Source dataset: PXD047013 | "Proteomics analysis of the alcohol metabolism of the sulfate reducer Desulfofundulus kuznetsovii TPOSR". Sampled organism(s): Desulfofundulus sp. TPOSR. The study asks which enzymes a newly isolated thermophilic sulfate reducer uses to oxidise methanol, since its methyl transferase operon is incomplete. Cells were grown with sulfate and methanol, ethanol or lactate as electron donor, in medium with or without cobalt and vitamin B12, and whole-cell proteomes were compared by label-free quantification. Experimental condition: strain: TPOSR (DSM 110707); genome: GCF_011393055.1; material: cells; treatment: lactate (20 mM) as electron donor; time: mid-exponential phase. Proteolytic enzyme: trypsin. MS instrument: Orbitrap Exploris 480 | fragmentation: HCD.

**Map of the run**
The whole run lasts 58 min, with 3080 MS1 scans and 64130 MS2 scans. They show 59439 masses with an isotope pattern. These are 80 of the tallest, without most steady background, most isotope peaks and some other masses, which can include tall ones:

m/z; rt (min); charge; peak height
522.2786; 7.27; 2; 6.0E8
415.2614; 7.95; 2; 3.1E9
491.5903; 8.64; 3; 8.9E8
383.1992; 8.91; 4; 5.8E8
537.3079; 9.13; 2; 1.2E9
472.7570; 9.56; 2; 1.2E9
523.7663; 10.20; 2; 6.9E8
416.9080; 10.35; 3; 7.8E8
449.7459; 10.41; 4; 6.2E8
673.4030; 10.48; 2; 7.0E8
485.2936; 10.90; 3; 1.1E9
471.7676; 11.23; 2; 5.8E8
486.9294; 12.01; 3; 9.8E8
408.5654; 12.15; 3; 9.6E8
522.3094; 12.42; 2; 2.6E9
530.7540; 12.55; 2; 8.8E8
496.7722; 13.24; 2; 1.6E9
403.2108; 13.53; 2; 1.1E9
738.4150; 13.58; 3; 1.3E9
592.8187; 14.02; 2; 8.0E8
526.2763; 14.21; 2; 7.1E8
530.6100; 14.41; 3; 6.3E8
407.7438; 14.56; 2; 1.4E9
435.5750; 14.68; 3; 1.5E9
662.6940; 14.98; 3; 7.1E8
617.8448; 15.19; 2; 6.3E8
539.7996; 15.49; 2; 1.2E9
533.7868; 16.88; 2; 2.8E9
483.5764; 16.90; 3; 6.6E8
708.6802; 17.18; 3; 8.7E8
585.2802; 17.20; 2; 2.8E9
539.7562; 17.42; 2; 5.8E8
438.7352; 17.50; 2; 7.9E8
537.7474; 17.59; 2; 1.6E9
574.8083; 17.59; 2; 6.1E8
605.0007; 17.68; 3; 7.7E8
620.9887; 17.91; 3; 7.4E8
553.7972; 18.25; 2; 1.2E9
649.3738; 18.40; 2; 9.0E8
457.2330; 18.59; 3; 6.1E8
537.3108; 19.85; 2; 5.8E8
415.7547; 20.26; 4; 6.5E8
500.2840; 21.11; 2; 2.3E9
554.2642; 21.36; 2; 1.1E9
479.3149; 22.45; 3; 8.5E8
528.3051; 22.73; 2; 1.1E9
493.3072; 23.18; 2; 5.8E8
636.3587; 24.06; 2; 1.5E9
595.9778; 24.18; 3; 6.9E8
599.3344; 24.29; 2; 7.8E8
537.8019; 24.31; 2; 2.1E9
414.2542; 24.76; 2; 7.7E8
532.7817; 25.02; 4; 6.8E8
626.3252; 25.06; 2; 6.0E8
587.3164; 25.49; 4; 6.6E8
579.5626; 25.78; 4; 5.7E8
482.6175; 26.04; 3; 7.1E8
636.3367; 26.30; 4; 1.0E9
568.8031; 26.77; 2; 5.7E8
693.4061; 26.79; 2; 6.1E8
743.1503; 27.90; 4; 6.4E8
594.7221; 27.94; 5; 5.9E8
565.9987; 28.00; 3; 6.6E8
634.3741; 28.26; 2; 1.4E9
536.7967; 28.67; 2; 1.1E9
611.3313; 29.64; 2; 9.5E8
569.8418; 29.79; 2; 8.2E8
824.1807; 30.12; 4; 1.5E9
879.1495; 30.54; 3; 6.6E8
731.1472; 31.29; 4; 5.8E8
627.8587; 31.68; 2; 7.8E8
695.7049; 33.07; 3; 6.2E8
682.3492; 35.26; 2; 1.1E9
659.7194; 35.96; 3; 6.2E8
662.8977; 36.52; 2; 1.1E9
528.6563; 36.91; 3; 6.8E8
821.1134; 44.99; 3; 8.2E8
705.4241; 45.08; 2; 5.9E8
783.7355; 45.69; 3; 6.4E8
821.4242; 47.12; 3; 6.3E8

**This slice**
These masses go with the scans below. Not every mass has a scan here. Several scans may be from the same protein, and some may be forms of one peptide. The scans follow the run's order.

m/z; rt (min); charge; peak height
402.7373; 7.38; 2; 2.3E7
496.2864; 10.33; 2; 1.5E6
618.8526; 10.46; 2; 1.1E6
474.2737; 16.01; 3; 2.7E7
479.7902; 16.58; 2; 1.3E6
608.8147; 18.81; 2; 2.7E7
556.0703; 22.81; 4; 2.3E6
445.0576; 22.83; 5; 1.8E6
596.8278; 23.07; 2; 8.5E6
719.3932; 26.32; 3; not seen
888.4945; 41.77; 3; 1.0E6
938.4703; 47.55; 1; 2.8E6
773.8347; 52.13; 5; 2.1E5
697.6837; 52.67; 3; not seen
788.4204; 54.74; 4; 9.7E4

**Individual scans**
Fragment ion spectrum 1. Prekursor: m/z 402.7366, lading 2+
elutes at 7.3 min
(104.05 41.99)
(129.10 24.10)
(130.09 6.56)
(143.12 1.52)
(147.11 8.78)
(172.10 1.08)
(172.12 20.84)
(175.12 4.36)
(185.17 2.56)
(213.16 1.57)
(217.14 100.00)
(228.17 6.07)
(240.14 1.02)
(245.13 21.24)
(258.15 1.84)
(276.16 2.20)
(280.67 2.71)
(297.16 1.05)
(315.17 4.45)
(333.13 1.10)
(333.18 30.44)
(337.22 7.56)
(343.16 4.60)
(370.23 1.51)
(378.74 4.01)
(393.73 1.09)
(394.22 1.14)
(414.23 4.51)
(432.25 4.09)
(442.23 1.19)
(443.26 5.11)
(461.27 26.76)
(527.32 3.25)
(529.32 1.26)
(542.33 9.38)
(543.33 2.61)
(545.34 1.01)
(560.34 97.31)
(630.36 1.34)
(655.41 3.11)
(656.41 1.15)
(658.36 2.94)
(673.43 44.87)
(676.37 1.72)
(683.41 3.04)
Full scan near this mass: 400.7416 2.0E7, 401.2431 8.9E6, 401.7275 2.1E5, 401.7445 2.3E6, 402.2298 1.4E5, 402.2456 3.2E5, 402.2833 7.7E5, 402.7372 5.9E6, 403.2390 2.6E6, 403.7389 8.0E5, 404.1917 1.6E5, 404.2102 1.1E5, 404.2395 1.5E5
Peak assignments: 147.11 [y(1)], 276.16 [y(2)], 333.18 [y(3)], 461.27 [y(4)], 560.34 [y(5)], 280.67 [y(5)^2], 673.43 [y(6)], 337.22 [y(6)^2], 245.13 [b(2)], 529.32 [b(5)], 658.36 [b(6)], 129.10 [y(1)-H2O], 130.09 [y(1)-NH3], 258.15 [y(2)-H2O], 315.17 [y(3)-H2O], 443.26 [y(4)-H2O], 542.33 [y(5)-H2O], 655.41 [y(6)-H2O], 217.14 [a(2)], 630.36 [a(6)], 393.73 [p-H2O^2], 394.22 [p-NH3^2], 185.17 [IV-CO internal], 213.16 [IV internal], 228.17 [VK internal], 414.23 [VKGE internal], 104.05 [immonium M]
Candidate: MIVKGEK - 99%
Source protein: a variant or close relative of Predicted transcriptional regulator with C-terminal CBS domains (SAMN02745219_02273, A0A1M6ICU8, Desulfofundulus thermosubterraneus)

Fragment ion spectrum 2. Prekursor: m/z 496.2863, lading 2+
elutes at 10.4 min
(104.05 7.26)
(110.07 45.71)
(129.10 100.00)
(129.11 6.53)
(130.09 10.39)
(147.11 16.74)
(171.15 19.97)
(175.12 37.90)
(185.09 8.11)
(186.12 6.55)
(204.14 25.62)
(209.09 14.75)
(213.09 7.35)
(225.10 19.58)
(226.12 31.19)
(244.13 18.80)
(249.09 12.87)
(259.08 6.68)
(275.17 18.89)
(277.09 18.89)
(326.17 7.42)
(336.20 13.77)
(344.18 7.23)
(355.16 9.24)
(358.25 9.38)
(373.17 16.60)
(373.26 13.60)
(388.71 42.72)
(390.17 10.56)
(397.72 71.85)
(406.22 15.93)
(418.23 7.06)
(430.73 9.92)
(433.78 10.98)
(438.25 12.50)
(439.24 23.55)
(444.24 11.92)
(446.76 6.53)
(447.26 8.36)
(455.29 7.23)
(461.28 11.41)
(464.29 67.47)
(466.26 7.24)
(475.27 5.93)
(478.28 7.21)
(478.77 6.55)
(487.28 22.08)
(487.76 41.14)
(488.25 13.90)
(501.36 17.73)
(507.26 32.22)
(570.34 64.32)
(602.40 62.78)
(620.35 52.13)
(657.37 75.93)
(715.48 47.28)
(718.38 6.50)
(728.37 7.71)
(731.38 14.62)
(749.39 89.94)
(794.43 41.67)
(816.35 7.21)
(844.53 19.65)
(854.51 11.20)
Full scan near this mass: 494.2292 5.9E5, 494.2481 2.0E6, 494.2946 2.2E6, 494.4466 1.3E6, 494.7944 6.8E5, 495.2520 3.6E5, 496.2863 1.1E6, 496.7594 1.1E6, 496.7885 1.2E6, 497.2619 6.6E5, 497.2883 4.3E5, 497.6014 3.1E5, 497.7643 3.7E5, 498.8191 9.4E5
Peak assignments: 175.12 [y(1)], 373.26 [y(3)], 501.36 [y(4)], 602.40 [y(5)], 715.48 [y(6)], 358.25 [y(6)^2], 844.53 [y(7)], 277.09 [b(2)], 390.17 [b(3)], 718.38 [b(6)], 213.09 [b(2)-CH4SO], 259.08 [b(2)-H2O], 326.17 [b(3)-CH4SO], 249.09 [a(2)], 464.29 [p-CH4SO^2], 487.28 [p-H2O^2], 487.76 [p-NH3^2], 344.18 [EIT internal], 104.05 [immonium M], 129.11 [immonium R]
Candidate: M(ox)EITKVVR - 99%
Source protein: ParB-like catalytic effector domain-containing protein (SAMN02745219_02057, A0A1M6HN15, Desulfofundulus thermosubterraneus)
Probable second peptide in the scan: DKELTMAGK, charge 2, m/z 496.76; its peaks: 147.11 [y(1)], 204.14 [y(2)], 244.13 [b(2)], 275.17 [y(3)], 373.17 [b(3)], 406.22 [y(4)], 507.26 [y(5)], 620.35 [y(6)], 749.39 [y(7)]

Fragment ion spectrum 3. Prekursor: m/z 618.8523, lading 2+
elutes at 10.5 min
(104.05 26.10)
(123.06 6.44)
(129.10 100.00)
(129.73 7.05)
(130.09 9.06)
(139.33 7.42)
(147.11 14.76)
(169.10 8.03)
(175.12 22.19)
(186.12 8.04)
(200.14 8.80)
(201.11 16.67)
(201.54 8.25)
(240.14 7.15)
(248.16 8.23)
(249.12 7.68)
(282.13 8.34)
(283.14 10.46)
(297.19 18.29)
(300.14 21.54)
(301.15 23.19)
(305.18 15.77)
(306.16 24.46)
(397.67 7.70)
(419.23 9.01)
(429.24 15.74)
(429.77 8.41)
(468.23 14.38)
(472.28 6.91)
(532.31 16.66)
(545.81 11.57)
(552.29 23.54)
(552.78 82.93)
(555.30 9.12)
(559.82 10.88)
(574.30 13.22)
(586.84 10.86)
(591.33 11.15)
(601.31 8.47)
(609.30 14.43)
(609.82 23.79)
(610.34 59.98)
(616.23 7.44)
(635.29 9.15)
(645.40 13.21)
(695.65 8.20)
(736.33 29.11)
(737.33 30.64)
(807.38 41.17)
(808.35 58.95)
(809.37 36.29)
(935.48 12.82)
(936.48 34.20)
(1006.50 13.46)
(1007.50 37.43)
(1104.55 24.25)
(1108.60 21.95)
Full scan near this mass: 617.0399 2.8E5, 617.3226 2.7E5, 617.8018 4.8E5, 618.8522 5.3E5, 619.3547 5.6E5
Peak assignments: 147.11 [y(1)], 248.16 [y(2)], 305.18 [y(3)], 419.23 [y(4)], 532.31 [y(5)], 645.40 [y(6)], 1108.60 [y(10)], 186.12 [b(2)], 301.15 [b(3)], 429.24 [b(4)], 129.10 [y(1)-H2O], 130.09 [y(1)-NH3], 169.10 [b(2)-NH3], 283.14 [b(3)-H2O], 574.30 [b(5)-H2O], 610.34 [p-NH3^2]
Candidate: KGDKYILNGTK - 99%
Source protein: Acyl-CoA dehydrogenase (SAMN02745219_02372, A0A1M6IN01, Desulfofundulus thermosubterraneus)

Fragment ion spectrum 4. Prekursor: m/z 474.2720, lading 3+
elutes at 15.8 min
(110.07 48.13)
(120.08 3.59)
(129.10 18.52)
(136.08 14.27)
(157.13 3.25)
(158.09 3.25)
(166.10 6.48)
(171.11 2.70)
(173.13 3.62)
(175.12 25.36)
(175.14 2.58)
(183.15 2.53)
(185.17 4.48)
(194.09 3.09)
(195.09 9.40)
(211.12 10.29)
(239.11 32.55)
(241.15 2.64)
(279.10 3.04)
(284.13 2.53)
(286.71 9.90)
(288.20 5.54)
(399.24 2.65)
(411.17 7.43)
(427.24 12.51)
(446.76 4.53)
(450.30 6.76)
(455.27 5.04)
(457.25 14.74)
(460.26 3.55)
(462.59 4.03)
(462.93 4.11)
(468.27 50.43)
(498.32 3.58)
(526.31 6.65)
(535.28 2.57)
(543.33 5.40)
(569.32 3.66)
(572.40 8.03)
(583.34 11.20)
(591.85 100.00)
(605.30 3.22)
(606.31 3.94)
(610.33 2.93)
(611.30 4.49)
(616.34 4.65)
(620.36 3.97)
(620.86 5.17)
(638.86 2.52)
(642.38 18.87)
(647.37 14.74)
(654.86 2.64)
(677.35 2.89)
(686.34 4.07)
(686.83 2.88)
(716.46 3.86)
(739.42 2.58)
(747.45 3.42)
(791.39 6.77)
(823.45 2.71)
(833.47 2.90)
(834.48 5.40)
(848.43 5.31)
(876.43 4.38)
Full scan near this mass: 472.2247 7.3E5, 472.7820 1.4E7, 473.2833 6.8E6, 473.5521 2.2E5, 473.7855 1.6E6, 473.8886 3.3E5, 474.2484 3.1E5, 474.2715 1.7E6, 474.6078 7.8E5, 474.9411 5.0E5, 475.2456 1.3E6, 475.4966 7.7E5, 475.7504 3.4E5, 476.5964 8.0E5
Peak assignments: 175.12 [y(1)], 572.40 [y(4)], 286.71 [y(4)^2], 450.30 [y(7)^2], 543.33 [y(9)^2], 591.85 [y(10)^2], 642.38 [y(11)^2], 239.11 [b(2)], 158.09 [y(1)-NH3], 583.34 [y(10)-NH3^2], 211.12 [a(2)], 468.27 [p-H2O^3], 284.13 [PGE internal], 611.30 [PGELVD internal], 110.07 [immonium H]
Candidate: HTPGELVDKLRR - 98%
Source protein: ParB-like catalytic effector domain-containing protein (SAMN02745219_02057, A0A1M6HN15, Desulfofundulus thermosubterraneus)

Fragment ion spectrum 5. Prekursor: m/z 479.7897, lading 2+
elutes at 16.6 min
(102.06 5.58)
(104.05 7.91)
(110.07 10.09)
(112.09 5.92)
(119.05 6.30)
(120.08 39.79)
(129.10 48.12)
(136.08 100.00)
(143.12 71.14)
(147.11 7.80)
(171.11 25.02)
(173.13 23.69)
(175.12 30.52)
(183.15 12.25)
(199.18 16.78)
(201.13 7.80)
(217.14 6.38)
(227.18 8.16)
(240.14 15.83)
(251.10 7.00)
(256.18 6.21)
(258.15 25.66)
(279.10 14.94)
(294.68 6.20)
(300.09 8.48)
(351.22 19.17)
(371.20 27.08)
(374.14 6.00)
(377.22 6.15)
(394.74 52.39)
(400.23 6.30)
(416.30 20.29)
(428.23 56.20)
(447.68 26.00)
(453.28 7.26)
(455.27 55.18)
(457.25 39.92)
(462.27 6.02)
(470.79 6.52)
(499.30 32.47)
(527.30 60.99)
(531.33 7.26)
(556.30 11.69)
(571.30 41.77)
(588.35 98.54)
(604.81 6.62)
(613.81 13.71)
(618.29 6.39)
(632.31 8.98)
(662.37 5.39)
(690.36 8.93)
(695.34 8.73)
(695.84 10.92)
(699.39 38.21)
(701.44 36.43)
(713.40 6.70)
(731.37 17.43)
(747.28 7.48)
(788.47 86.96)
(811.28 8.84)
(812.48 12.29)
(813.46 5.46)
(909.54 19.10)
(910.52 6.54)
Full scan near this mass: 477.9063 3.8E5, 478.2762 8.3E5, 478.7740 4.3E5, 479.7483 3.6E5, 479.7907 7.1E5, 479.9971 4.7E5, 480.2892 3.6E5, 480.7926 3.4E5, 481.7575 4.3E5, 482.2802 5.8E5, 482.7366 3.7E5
Peak assignments: 175.12 [y(1)], 416.30 [y(3)], 531.33 [y(4)], 588.35 [y(5)], 294.68 [y(5)^2], 701.44 [y(6)], 351.22 [y(6)^2], 788.47 [y(7)], 394.74 [y(7)^2], 171.11 [b(2)], 258.15 [b(3)], 240.14 [b(3)-H2O], 143.12 [a(2)], 470.79 [p-H2O^2], 112.09 [immonium R-NH3]
Candidate: GLSLGDKIR - 99%
Source protein: Predicted transcriptional regulator with C-terminal CBS domains (SAMN02745219_02273, A0A1M6ICU8, Desulfofundulus thermosubterraneus)

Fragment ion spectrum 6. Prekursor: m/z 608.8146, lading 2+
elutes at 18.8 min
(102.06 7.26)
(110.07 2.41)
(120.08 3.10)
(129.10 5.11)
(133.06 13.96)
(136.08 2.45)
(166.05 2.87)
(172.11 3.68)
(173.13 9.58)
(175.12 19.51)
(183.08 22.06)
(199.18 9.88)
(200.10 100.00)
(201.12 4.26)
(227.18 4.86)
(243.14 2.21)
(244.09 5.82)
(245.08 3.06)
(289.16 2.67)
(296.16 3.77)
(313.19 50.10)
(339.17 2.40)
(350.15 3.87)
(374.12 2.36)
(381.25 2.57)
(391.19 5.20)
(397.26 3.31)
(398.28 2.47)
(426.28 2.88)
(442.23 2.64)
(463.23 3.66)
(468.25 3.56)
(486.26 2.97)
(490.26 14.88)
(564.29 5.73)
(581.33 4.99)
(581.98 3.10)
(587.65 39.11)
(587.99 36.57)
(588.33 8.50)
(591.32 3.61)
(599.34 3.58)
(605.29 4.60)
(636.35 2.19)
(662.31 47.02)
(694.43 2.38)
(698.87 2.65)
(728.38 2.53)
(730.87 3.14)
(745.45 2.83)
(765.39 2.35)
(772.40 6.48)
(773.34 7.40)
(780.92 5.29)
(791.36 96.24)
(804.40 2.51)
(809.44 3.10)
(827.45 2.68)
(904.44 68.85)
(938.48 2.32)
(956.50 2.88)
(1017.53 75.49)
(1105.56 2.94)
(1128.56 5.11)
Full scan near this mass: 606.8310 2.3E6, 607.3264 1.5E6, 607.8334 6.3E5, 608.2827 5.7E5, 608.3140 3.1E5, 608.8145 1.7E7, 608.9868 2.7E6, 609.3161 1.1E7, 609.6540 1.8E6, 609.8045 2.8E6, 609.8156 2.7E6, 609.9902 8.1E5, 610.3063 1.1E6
Peak assignments: 175.12 [y(1)], 391.19 [y(3)], 490.26 [y(4)], 605.29 [y(5)], 662.31 [y(6)], 791.36 [y(7)], 904.44 [y(8)], 1017.53 [y(9)], 200.10 [b(2)], 313.19 [b(3)], 426.28 [b(4)], 773.34 [y(7)-H2O], 1128.56 [y(10)-NH3], 564.29 [y(10)-H2O^2], 183.08 [b(2)-NH3], 296.16 [b(3)-NH3], 172.11 [a(2)], 398.28 [a(4)], 173.13 [VT-CO internal], 199.18 [LI-CO internal], 201.12 [VT internal], 227.18 [LI internal], 243.14 [IE internal], 102.06 [immonium E]
Candidate: AQLIEGDVTDR - 99%
Source protein: Predicted transcriptional regulator with C-terminal CBS domains (SAMN02745219_02273, A0A1M6ICU8, Desulfofundulus thermosubterraneus)

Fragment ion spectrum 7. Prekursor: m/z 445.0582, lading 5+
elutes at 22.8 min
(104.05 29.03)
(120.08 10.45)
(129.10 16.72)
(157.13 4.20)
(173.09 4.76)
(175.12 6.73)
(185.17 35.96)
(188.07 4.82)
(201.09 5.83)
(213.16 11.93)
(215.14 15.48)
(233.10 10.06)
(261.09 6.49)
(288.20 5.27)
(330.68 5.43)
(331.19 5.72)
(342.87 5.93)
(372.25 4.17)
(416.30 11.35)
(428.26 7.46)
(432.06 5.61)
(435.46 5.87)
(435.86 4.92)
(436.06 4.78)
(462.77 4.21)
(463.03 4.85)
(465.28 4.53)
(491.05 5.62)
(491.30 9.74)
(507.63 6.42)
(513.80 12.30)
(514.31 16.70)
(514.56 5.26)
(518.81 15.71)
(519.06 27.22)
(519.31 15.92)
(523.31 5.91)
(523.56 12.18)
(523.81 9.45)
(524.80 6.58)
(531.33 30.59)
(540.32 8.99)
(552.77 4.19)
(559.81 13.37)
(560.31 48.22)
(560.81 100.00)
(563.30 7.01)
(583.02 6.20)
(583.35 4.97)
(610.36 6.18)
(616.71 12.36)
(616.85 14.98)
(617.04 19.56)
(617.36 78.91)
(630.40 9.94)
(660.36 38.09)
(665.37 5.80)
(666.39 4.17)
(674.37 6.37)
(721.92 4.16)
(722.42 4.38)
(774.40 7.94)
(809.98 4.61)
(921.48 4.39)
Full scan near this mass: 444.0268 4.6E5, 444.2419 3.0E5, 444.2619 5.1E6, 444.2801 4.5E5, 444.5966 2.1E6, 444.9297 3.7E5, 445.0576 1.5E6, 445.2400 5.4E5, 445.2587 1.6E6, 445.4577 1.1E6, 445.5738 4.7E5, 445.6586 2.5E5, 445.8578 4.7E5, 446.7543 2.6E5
Peak assignments: 175.12 [y(1)], 288.20 [y(2)], 416.30 [y(3)], 531.33 [y(4)], 630.40 [y(5)], 372.25 [y(6)^2], 465.28 [y(8)^2], 513.80 [y(9)^2], 342.87 [y(9)^3], 809.98 [y(14)^2], 540.32 [y(14)^3], 583.02 [y(15)^3], 616.71 [y(16)^3], 261.09 [b(2)], 514.31 [y(4)-NH3], 428.26 [y(7)-NH3^2], 233.10 [a(2)], 104.05 [immonium M]
Candidate: MEITKVVRHTPGELVDKLR - 99%
Source protein: ParB-like catalytic effector domain-containing protein (SAMN02745219_02057, A0A1M6HN15, Desulfofundulus thermosubterraneus)

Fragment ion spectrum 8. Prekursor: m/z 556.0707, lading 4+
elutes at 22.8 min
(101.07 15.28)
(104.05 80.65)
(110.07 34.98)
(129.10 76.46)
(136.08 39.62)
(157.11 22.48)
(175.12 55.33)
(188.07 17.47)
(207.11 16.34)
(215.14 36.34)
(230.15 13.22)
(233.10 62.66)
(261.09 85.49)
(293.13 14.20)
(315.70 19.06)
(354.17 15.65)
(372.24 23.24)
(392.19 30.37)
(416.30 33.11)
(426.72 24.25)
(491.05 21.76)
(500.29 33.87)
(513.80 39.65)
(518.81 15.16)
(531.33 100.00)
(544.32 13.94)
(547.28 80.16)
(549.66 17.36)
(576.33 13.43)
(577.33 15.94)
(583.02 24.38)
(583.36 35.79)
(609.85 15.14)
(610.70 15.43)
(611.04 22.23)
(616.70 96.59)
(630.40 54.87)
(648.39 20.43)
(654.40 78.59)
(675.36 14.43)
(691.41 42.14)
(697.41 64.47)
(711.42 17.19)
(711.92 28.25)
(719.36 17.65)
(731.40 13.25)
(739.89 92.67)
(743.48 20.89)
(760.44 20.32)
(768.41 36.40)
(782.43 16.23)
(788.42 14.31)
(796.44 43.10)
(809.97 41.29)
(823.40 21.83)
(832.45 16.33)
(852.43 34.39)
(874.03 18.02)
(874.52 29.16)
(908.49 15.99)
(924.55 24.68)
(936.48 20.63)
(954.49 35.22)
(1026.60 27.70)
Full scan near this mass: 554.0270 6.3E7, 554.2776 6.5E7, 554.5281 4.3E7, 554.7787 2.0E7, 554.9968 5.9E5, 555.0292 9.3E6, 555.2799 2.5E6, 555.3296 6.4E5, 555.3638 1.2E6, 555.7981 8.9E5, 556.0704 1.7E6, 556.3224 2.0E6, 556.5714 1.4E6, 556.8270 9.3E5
Same neutral mass as scan 7, in a different charge state and at about the same time. Recurring here: that scan's y(3), y(4), y(5), y(6)^2, y(9)^2, y(14)^2, y(15)^3 and y(16)^3.
Peak assignments: 175.12 [y(1)], 416.30 [y(3)], 531.33 [y(4)], 630.40 [y(5)], 315.70 [y(5)^2], 743.48 [y(6)], 372.24 [y(6)^2], 1026.60 [y(9)], 513.80 [y(9)^2], 760.44 [y(13)^2], 809.97 [y(14)^2], 874.03 [y(15)^2], 583.02 [y(15)^3], 924.55 [y(16)^2], 616.70 [y(16)^3], 654.40 [y(17)^3], 491.05 [y(17)^4], 697.41 [y(18)^3], 261.09 [b(2)], 739.89 [b(13)^2], 796.44 [b(14)^2], 157.11 [y(1)-H2O], 233.10 [a(2)], 215.14 [IT internal], 230.15 [TK internal], 104.05 [immonium M], 110.07 [immonium H], 583.36 [y(15)^3+i]
Candidate: MEITKVVRHTPGELVDKLR - 99%
Source protein: ParB-like catalytic effector domain-containing protein (SAMN02745219_02057, A0A1M6HN15, Desulfofundulus thermosubterraneus)

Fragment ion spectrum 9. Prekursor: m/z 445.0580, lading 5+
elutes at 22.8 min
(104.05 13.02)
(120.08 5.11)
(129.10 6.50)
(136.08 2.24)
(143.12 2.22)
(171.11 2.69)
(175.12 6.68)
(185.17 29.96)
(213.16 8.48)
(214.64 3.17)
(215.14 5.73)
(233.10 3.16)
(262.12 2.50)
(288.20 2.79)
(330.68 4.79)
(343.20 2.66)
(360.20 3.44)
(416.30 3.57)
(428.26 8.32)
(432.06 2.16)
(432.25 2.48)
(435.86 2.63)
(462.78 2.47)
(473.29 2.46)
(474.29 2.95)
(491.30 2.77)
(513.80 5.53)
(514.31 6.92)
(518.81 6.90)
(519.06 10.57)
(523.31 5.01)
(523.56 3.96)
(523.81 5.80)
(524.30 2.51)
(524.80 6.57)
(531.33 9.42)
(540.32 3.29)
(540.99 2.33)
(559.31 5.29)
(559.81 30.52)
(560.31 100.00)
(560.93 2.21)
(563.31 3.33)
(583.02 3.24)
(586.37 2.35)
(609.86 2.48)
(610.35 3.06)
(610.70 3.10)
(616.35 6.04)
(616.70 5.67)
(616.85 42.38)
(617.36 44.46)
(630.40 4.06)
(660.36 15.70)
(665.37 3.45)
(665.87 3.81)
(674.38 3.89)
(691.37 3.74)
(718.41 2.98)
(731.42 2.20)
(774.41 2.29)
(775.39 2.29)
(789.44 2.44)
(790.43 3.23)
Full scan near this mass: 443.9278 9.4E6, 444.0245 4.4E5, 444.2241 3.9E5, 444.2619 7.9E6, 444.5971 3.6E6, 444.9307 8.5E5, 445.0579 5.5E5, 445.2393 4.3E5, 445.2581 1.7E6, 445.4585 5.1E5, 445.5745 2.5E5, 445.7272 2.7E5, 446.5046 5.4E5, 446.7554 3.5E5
Same neutral mass as scan 8, in a different charge state and at about the same time. The peaks in common include that scan's y(1), y(3), y(4), y(5), y(9)^2, y(15)^3 and y(16)^3.
Peak assignments: 175.12 [y(1)], 288.20 [y(2)], 416.30 [y(3)], 531.33 [y(4)], 630.40 [y(5)], 513.80 [y(9)^2], 540.32 [y(14)^3], 583.02 [y(15)^3], 616.70 [y(16)^3], 514.31 [y(4)-NH3], 233.10 [a(2)], 104.05 [immonium M]
Candidate: MEITKVVRHTPGELVDKLR - 90%
Source protein: ParB-like catalytic effector domain-containing protein (SAMN02745219_02057, A0A1M6HN15, Desulfofundulus thermosubterraneus)

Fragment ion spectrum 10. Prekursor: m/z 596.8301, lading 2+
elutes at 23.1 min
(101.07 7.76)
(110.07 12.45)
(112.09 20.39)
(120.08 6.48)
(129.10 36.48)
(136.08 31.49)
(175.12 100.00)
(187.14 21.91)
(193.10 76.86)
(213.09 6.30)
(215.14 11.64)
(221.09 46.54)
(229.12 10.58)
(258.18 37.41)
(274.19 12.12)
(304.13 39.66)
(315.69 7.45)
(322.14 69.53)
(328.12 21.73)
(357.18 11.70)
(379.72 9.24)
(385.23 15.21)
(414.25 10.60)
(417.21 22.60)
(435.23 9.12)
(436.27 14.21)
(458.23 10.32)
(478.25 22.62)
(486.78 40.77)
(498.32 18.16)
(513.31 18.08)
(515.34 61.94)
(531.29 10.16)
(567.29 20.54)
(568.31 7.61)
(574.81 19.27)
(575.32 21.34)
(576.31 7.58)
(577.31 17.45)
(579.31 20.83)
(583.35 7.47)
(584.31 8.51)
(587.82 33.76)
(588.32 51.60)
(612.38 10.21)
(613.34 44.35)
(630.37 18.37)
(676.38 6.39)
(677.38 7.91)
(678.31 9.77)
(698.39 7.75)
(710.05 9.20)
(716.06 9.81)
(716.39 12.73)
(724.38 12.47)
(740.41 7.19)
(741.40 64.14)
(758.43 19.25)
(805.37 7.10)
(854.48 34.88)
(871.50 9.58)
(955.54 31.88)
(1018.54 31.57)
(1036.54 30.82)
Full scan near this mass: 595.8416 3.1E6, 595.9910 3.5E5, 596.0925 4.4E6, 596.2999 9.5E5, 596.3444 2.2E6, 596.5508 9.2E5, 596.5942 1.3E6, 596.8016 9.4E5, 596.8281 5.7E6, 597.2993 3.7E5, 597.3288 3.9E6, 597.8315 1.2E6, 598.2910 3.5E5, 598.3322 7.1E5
Peak assignments: 175.12 [y(1)], 515.34 [y(4)], 630.37 [y(5)], 315.69 [y(5)^2], 758.43 [y(6)], 379.72 [y(6)^2], 871.50 [y(7)], 436.27 [y(7)^2], 486.78 [y(8)^2], 568.31 [y(9)^2], 221.09 [b(2)], 322.14 [b(3)], 435.23 [b(4)], 678.31 [b(6)], 1018.54 [b(9)], 385.23 [y(3)-NH3], 498.32 [y(4)-NH3], 613.34 [y(5)-NH3], 740.41 [y(6)-H2O], 741.40 [y(6)-NH3], 854.48 [y(7)-NH3], 955.54 [y(8)-NH3], 304.13 [b(3)-H2O], 417.21 [b(4)-H2O], 193.10 [a(2)], 587.82 [p-H2O^2], 588.32 [p-NH3^2], 187.14 [TL-CO internal], 215.14 [TL internal], 229.12 [DL internal], 357.18 [LQD internal], 458.23 [TLQD internal], 101.07 [immonium Q], 112.09 [immonium R-NH3], 136.08 [immonium Y]
Candidate: GYTLQDLARR - 99%
Source protein: Predicted transcriptional regulator with C-terminal CBS domains (SAMN02745219_02273, A0A1M6ICU8, Desulfofundulus thermosubterraneus)

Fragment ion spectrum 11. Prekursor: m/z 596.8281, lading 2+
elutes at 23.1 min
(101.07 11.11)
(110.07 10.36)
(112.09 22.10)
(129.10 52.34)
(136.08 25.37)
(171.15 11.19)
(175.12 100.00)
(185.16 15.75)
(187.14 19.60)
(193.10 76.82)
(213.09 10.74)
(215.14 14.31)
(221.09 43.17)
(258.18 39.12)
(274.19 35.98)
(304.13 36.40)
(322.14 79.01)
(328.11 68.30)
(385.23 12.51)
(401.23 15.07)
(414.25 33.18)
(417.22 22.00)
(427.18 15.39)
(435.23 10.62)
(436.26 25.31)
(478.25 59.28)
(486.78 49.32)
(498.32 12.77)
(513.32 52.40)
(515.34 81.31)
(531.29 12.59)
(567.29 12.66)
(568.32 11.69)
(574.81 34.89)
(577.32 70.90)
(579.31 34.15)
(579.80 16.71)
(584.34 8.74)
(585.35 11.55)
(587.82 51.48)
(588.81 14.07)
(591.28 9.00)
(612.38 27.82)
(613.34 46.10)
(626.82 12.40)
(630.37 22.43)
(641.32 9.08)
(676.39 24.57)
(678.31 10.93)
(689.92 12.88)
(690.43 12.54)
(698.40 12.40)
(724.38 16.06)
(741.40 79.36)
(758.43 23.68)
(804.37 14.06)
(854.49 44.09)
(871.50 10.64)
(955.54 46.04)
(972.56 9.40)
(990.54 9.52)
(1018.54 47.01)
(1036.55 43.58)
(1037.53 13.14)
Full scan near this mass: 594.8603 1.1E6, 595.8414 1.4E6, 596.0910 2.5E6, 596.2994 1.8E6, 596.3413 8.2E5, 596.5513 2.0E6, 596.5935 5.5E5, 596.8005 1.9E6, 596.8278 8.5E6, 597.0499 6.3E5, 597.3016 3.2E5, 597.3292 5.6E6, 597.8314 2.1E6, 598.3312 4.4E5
The same precursor as scan 10 and at about the same time. The peaks in common include scan 10's b(9), y(1), y(4), y(5), y(6), y(7)^2, y(8)^2 and y(9)^2.
Peak assignments: 175.12 [y(1)], 515.34 [y(4)], 630.37 [y(5)], 758.43 [y(6)], 436.26 [y(7)^2], 972.56 [y(8)], 486.78 [y(8)^2], 568.32 [y(9)^2], 221.09 [b(2)], 322.14 [b(3)], 435.23 [b(4)], 678.31 [b(6)], 1018.54 [b(9)], 385.23 [y(3)-NH3], 498.32 [y(4)-NH3], 613.34 [y(5)-NH3], 741.40 [y(6)-NH3], 854.49 [y(7)-NH3], 955.54 [y(8)-NH3], 304.13 [b(3)-H2O], 417.22 [b(4)-H2O], 193.10 [a(2)], 990.54 [a(9)], 587.82 [p-H2O^2], 187.14 [TL-CO internal], 215.14 [TL internal], 101.07 [immonium Q], 112.09 [immonium R-NH3], 136.08 [immonium Y]
Candidate: GYTLQDLARR - 99%
Source protein: Predicted transcriptional regulator with C-terminal CBS domains (SAMN02745219_02273, A0A1M6ICU8, Desulfofundulus thermosubterraneus)

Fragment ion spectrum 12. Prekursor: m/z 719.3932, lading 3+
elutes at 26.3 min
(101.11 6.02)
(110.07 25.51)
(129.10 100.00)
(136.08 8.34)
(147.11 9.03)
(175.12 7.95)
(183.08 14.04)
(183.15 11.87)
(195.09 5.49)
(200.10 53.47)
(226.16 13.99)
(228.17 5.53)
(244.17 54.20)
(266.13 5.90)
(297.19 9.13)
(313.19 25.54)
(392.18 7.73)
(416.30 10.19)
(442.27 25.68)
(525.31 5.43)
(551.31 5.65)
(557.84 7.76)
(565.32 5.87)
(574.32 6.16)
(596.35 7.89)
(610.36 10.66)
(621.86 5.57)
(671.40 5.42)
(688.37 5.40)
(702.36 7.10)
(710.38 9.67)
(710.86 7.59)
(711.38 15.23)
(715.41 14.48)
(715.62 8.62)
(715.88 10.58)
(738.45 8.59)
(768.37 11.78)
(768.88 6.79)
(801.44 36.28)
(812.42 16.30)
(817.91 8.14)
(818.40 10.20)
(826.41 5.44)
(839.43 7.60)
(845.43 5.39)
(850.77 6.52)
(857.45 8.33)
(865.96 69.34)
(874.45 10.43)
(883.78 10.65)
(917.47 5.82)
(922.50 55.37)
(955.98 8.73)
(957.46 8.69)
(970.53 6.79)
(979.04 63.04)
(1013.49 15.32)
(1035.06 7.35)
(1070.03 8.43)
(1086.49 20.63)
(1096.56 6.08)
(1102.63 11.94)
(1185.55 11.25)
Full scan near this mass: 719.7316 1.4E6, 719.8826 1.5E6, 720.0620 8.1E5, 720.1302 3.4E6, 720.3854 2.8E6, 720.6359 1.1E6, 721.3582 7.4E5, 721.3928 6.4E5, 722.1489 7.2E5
Relative to scan 6, the neutral mass is about 939.54 Da heavier. The peaks in common include that scan's b(2), b(3) and y(1).
Peak assignments: 175.12 [y(1)], 416.30 [y(3)], 557.84 [y(10)^2], 715.41 [y(13)^2], 801.44 [y(15)^2], 865.96 [y(16)^2], 922.50 [y(17)^2], 979.04 [y(18)^2], 200.10 [b(2)], 313.19 [b(3)], 442.27 [y(8)-H2O^2], 857.45 [y(16)-NH3^2], 970.53 [y(18)-NH3^2], 183.08 [b(2)-NH3], 101.11 [immonium K]
Candidate: AQLIEGDVTDRGLSLGDKIR - 90%
Source protein: Predicted transcriptional regulator with C-terminal CBS domains (SAMN02745219_02273, A0A1M6ICU8, Desulfofundulus thermosubterraneus)
Probable second peptide in the scan: KVVDPAKIDYLVVNHVEMDHSGSVPK, charge 4, m/z 719.88; its peaks: 147.11 [y(1)], 228.17 [b(2)], 244.17 [y(2)], 574.32 [y(6)], 610.36 [b(6)], 711.38 [y(7)], 738.45 [b(7)], 826.41 [y(8)], 1086.49 [y(10)]

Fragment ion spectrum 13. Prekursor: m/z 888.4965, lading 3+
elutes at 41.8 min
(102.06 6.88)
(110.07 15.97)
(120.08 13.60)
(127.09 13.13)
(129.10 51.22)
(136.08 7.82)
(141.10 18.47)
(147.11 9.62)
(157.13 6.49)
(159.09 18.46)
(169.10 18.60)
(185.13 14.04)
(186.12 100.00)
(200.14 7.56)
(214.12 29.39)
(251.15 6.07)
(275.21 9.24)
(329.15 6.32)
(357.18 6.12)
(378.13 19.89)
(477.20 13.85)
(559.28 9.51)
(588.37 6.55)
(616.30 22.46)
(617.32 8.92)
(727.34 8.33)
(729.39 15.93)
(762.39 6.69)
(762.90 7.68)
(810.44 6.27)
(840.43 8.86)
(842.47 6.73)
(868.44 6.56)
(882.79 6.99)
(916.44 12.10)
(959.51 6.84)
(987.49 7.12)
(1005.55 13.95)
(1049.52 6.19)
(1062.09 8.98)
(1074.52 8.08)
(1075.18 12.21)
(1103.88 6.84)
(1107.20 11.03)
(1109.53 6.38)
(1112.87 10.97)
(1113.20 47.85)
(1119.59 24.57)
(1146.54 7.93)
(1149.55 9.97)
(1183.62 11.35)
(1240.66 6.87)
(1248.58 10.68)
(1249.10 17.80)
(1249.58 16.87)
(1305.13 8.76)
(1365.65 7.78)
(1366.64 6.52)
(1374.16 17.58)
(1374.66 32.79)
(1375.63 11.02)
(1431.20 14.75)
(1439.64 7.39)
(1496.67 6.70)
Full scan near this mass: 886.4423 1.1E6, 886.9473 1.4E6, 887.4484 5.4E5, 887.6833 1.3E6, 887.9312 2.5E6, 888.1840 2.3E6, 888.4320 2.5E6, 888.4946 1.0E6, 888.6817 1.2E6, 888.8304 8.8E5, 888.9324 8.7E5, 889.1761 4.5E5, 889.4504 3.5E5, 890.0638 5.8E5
Peak assignments: none made
Candidate: no reliable match

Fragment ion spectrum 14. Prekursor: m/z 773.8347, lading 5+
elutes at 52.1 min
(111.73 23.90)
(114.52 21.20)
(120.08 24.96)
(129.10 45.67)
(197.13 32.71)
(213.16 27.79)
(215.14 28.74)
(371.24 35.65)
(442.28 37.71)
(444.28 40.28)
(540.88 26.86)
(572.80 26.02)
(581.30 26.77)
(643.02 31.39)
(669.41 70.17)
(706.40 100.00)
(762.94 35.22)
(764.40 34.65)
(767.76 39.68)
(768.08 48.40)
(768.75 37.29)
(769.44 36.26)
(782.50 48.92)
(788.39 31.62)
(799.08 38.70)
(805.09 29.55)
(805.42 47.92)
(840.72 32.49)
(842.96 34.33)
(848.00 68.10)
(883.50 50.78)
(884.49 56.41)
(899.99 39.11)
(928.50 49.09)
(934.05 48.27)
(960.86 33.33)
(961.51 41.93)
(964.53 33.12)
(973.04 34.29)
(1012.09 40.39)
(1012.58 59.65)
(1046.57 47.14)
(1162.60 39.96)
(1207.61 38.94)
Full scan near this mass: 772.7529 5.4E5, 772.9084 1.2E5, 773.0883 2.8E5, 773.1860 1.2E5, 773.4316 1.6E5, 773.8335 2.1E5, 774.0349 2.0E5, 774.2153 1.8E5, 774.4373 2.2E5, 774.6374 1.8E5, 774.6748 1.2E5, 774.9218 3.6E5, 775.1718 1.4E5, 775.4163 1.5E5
Peak assignments: 444.28 [y(4)], 706.40 [y(13)^2], 762.94 [y(14)^2], 848.00 [y(16)^2], 883.50 [y(17)^2], 934.05 [y(18)^2], 1012.09 [y(20)^2], 581.30 [b(10)^2], 129.10 [y(1)-H2O], 764.40 [b(14)-NH3^2], 1162.60 [b(23)-NH3^2], 1012.58 [y(20)^2+i]
Candidate: ALREEYGLTQAQLANLAGVTAGLIGQIEQGKVQPSLK - 60%
Source protein: Predicted transcriptional regulator with C-terminal CBS domains (SAMN02745219_02273, A0A1M6ICU8, Desulfofundulus thermosubterraneus), if the peptide is right

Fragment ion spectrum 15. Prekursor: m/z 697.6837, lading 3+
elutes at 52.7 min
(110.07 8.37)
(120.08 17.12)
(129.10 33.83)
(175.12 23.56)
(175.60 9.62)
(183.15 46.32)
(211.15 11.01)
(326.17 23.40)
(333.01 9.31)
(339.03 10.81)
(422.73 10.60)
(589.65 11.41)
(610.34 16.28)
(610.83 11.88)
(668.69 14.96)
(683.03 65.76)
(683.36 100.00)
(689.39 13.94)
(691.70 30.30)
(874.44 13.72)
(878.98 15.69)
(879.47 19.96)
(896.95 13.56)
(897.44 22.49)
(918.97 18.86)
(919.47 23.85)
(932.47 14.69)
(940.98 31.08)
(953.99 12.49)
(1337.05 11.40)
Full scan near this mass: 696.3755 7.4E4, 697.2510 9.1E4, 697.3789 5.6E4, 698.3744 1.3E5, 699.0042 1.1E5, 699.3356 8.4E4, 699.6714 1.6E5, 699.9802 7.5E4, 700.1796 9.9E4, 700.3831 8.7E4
Peak assignments: none made
Candidate: no peptide assigned

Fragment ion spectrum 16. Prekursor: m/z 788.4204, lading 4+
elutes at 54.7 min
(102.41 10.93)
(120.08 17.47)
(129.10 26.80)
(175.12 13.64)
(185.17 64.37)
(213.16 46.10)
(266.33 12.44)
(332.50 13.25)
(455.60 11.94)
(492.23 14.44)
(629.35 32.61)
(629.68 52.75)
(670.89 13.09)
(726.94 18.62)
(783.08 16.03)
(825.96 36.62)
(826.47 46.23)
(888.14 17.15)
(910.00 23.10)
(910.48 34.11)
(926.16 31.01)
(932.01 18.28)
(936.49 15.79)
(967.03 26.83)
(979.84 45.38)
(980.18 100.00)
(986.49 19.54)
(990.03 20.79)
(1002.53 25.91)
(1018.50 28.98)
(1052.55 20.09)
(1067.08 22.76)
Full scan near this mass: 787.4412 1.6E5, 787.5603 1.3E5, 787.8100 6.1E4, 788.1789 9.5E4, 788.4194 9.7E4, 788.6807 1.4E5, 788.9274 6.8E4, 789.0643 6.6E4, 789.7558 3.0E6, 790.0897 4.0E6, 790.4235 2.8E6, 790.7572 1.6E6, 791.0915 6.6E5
Peak assignments: none made
Candidate: none found

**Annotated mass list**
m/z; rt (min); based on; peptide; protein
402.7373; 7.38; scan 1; MIVKGEK; a variant or close relative of Predicted transcriptional regulator with C-terminal CBS domains (A0A1M6ICU8)
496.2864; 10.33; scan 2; M(ox)EITKVVR; ParB-like catalytic effector domain-containing protein (A0A1M6HN15)
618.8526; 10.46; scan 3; KGDKYILNGTK; Acyl-CoA dehydrogenase (A0A1M6IN01)
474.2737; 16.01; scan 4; HTPGELVDKLRR; ParB-like catalytic effector domain-containing protein (A0A1M6HN15)
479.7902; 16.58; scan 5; GLSLGDKIR; Predicted transcriptional regulator with C-terminal CBS domains (A0A1M6ICU8)
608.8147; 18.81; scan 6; AQLIEGDVTDR; Predicted transcriptional regulator with C-terminal CBS domains (A0A1M6ICU8)
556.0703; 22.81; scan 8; MEITKVVRHTPGELVDKLR; ParB-like catalytic effector domain-containing protein (A0A1M6HN15)
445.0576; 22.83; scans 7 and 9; MEITKVVRHTPGELVDKLR; ParB-like catalytic effector domain-containing protein (A0A1M6HN15)
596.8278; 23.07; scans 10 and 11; GYTLQDLARR; Predicted transcriptional regulator with C-terminal CBS domains (A0A1M6ICU8)
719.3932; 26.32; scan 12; AQLIEGDVTDRGLSLGDKIR; Predicted transcriptional regulator with C-terminal CBS domains (A0A1M6ICU8)
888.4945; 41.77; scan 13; unknown; -
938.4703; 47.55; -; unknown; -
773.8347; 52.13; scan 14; ALREEYGLTQAQLANLAGVTAGLIGQIEQGKVQPSLK (uncertain); Predicted transcriptional regulator with C-terminal CBS domains (A0A1M6ICU8), if the peptide is right
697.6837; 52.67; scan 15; unknown; -
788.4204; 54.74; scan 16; unknown; -

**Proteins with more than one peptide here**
- Scans 1, 5, 6, 10, 11 and 12: 5 peptides of Predicted transcriptional regulator with C-terminal CBS domains (SAMN02745219_02273, A0A1M6ICU8, Desulfofundulus thermosubterraneus) or of its close relatives. Scan 14 may belong here too.
- Scans 2, 4, 7, 8 and 9: 3 peptides of ParB-like catalytic effector domain-containing protein (SAMN02745219_02057, A0A1M6HN15, Desulfofundulus thermosubterraneus). These scans cover residues 1-20 of its 202 residues.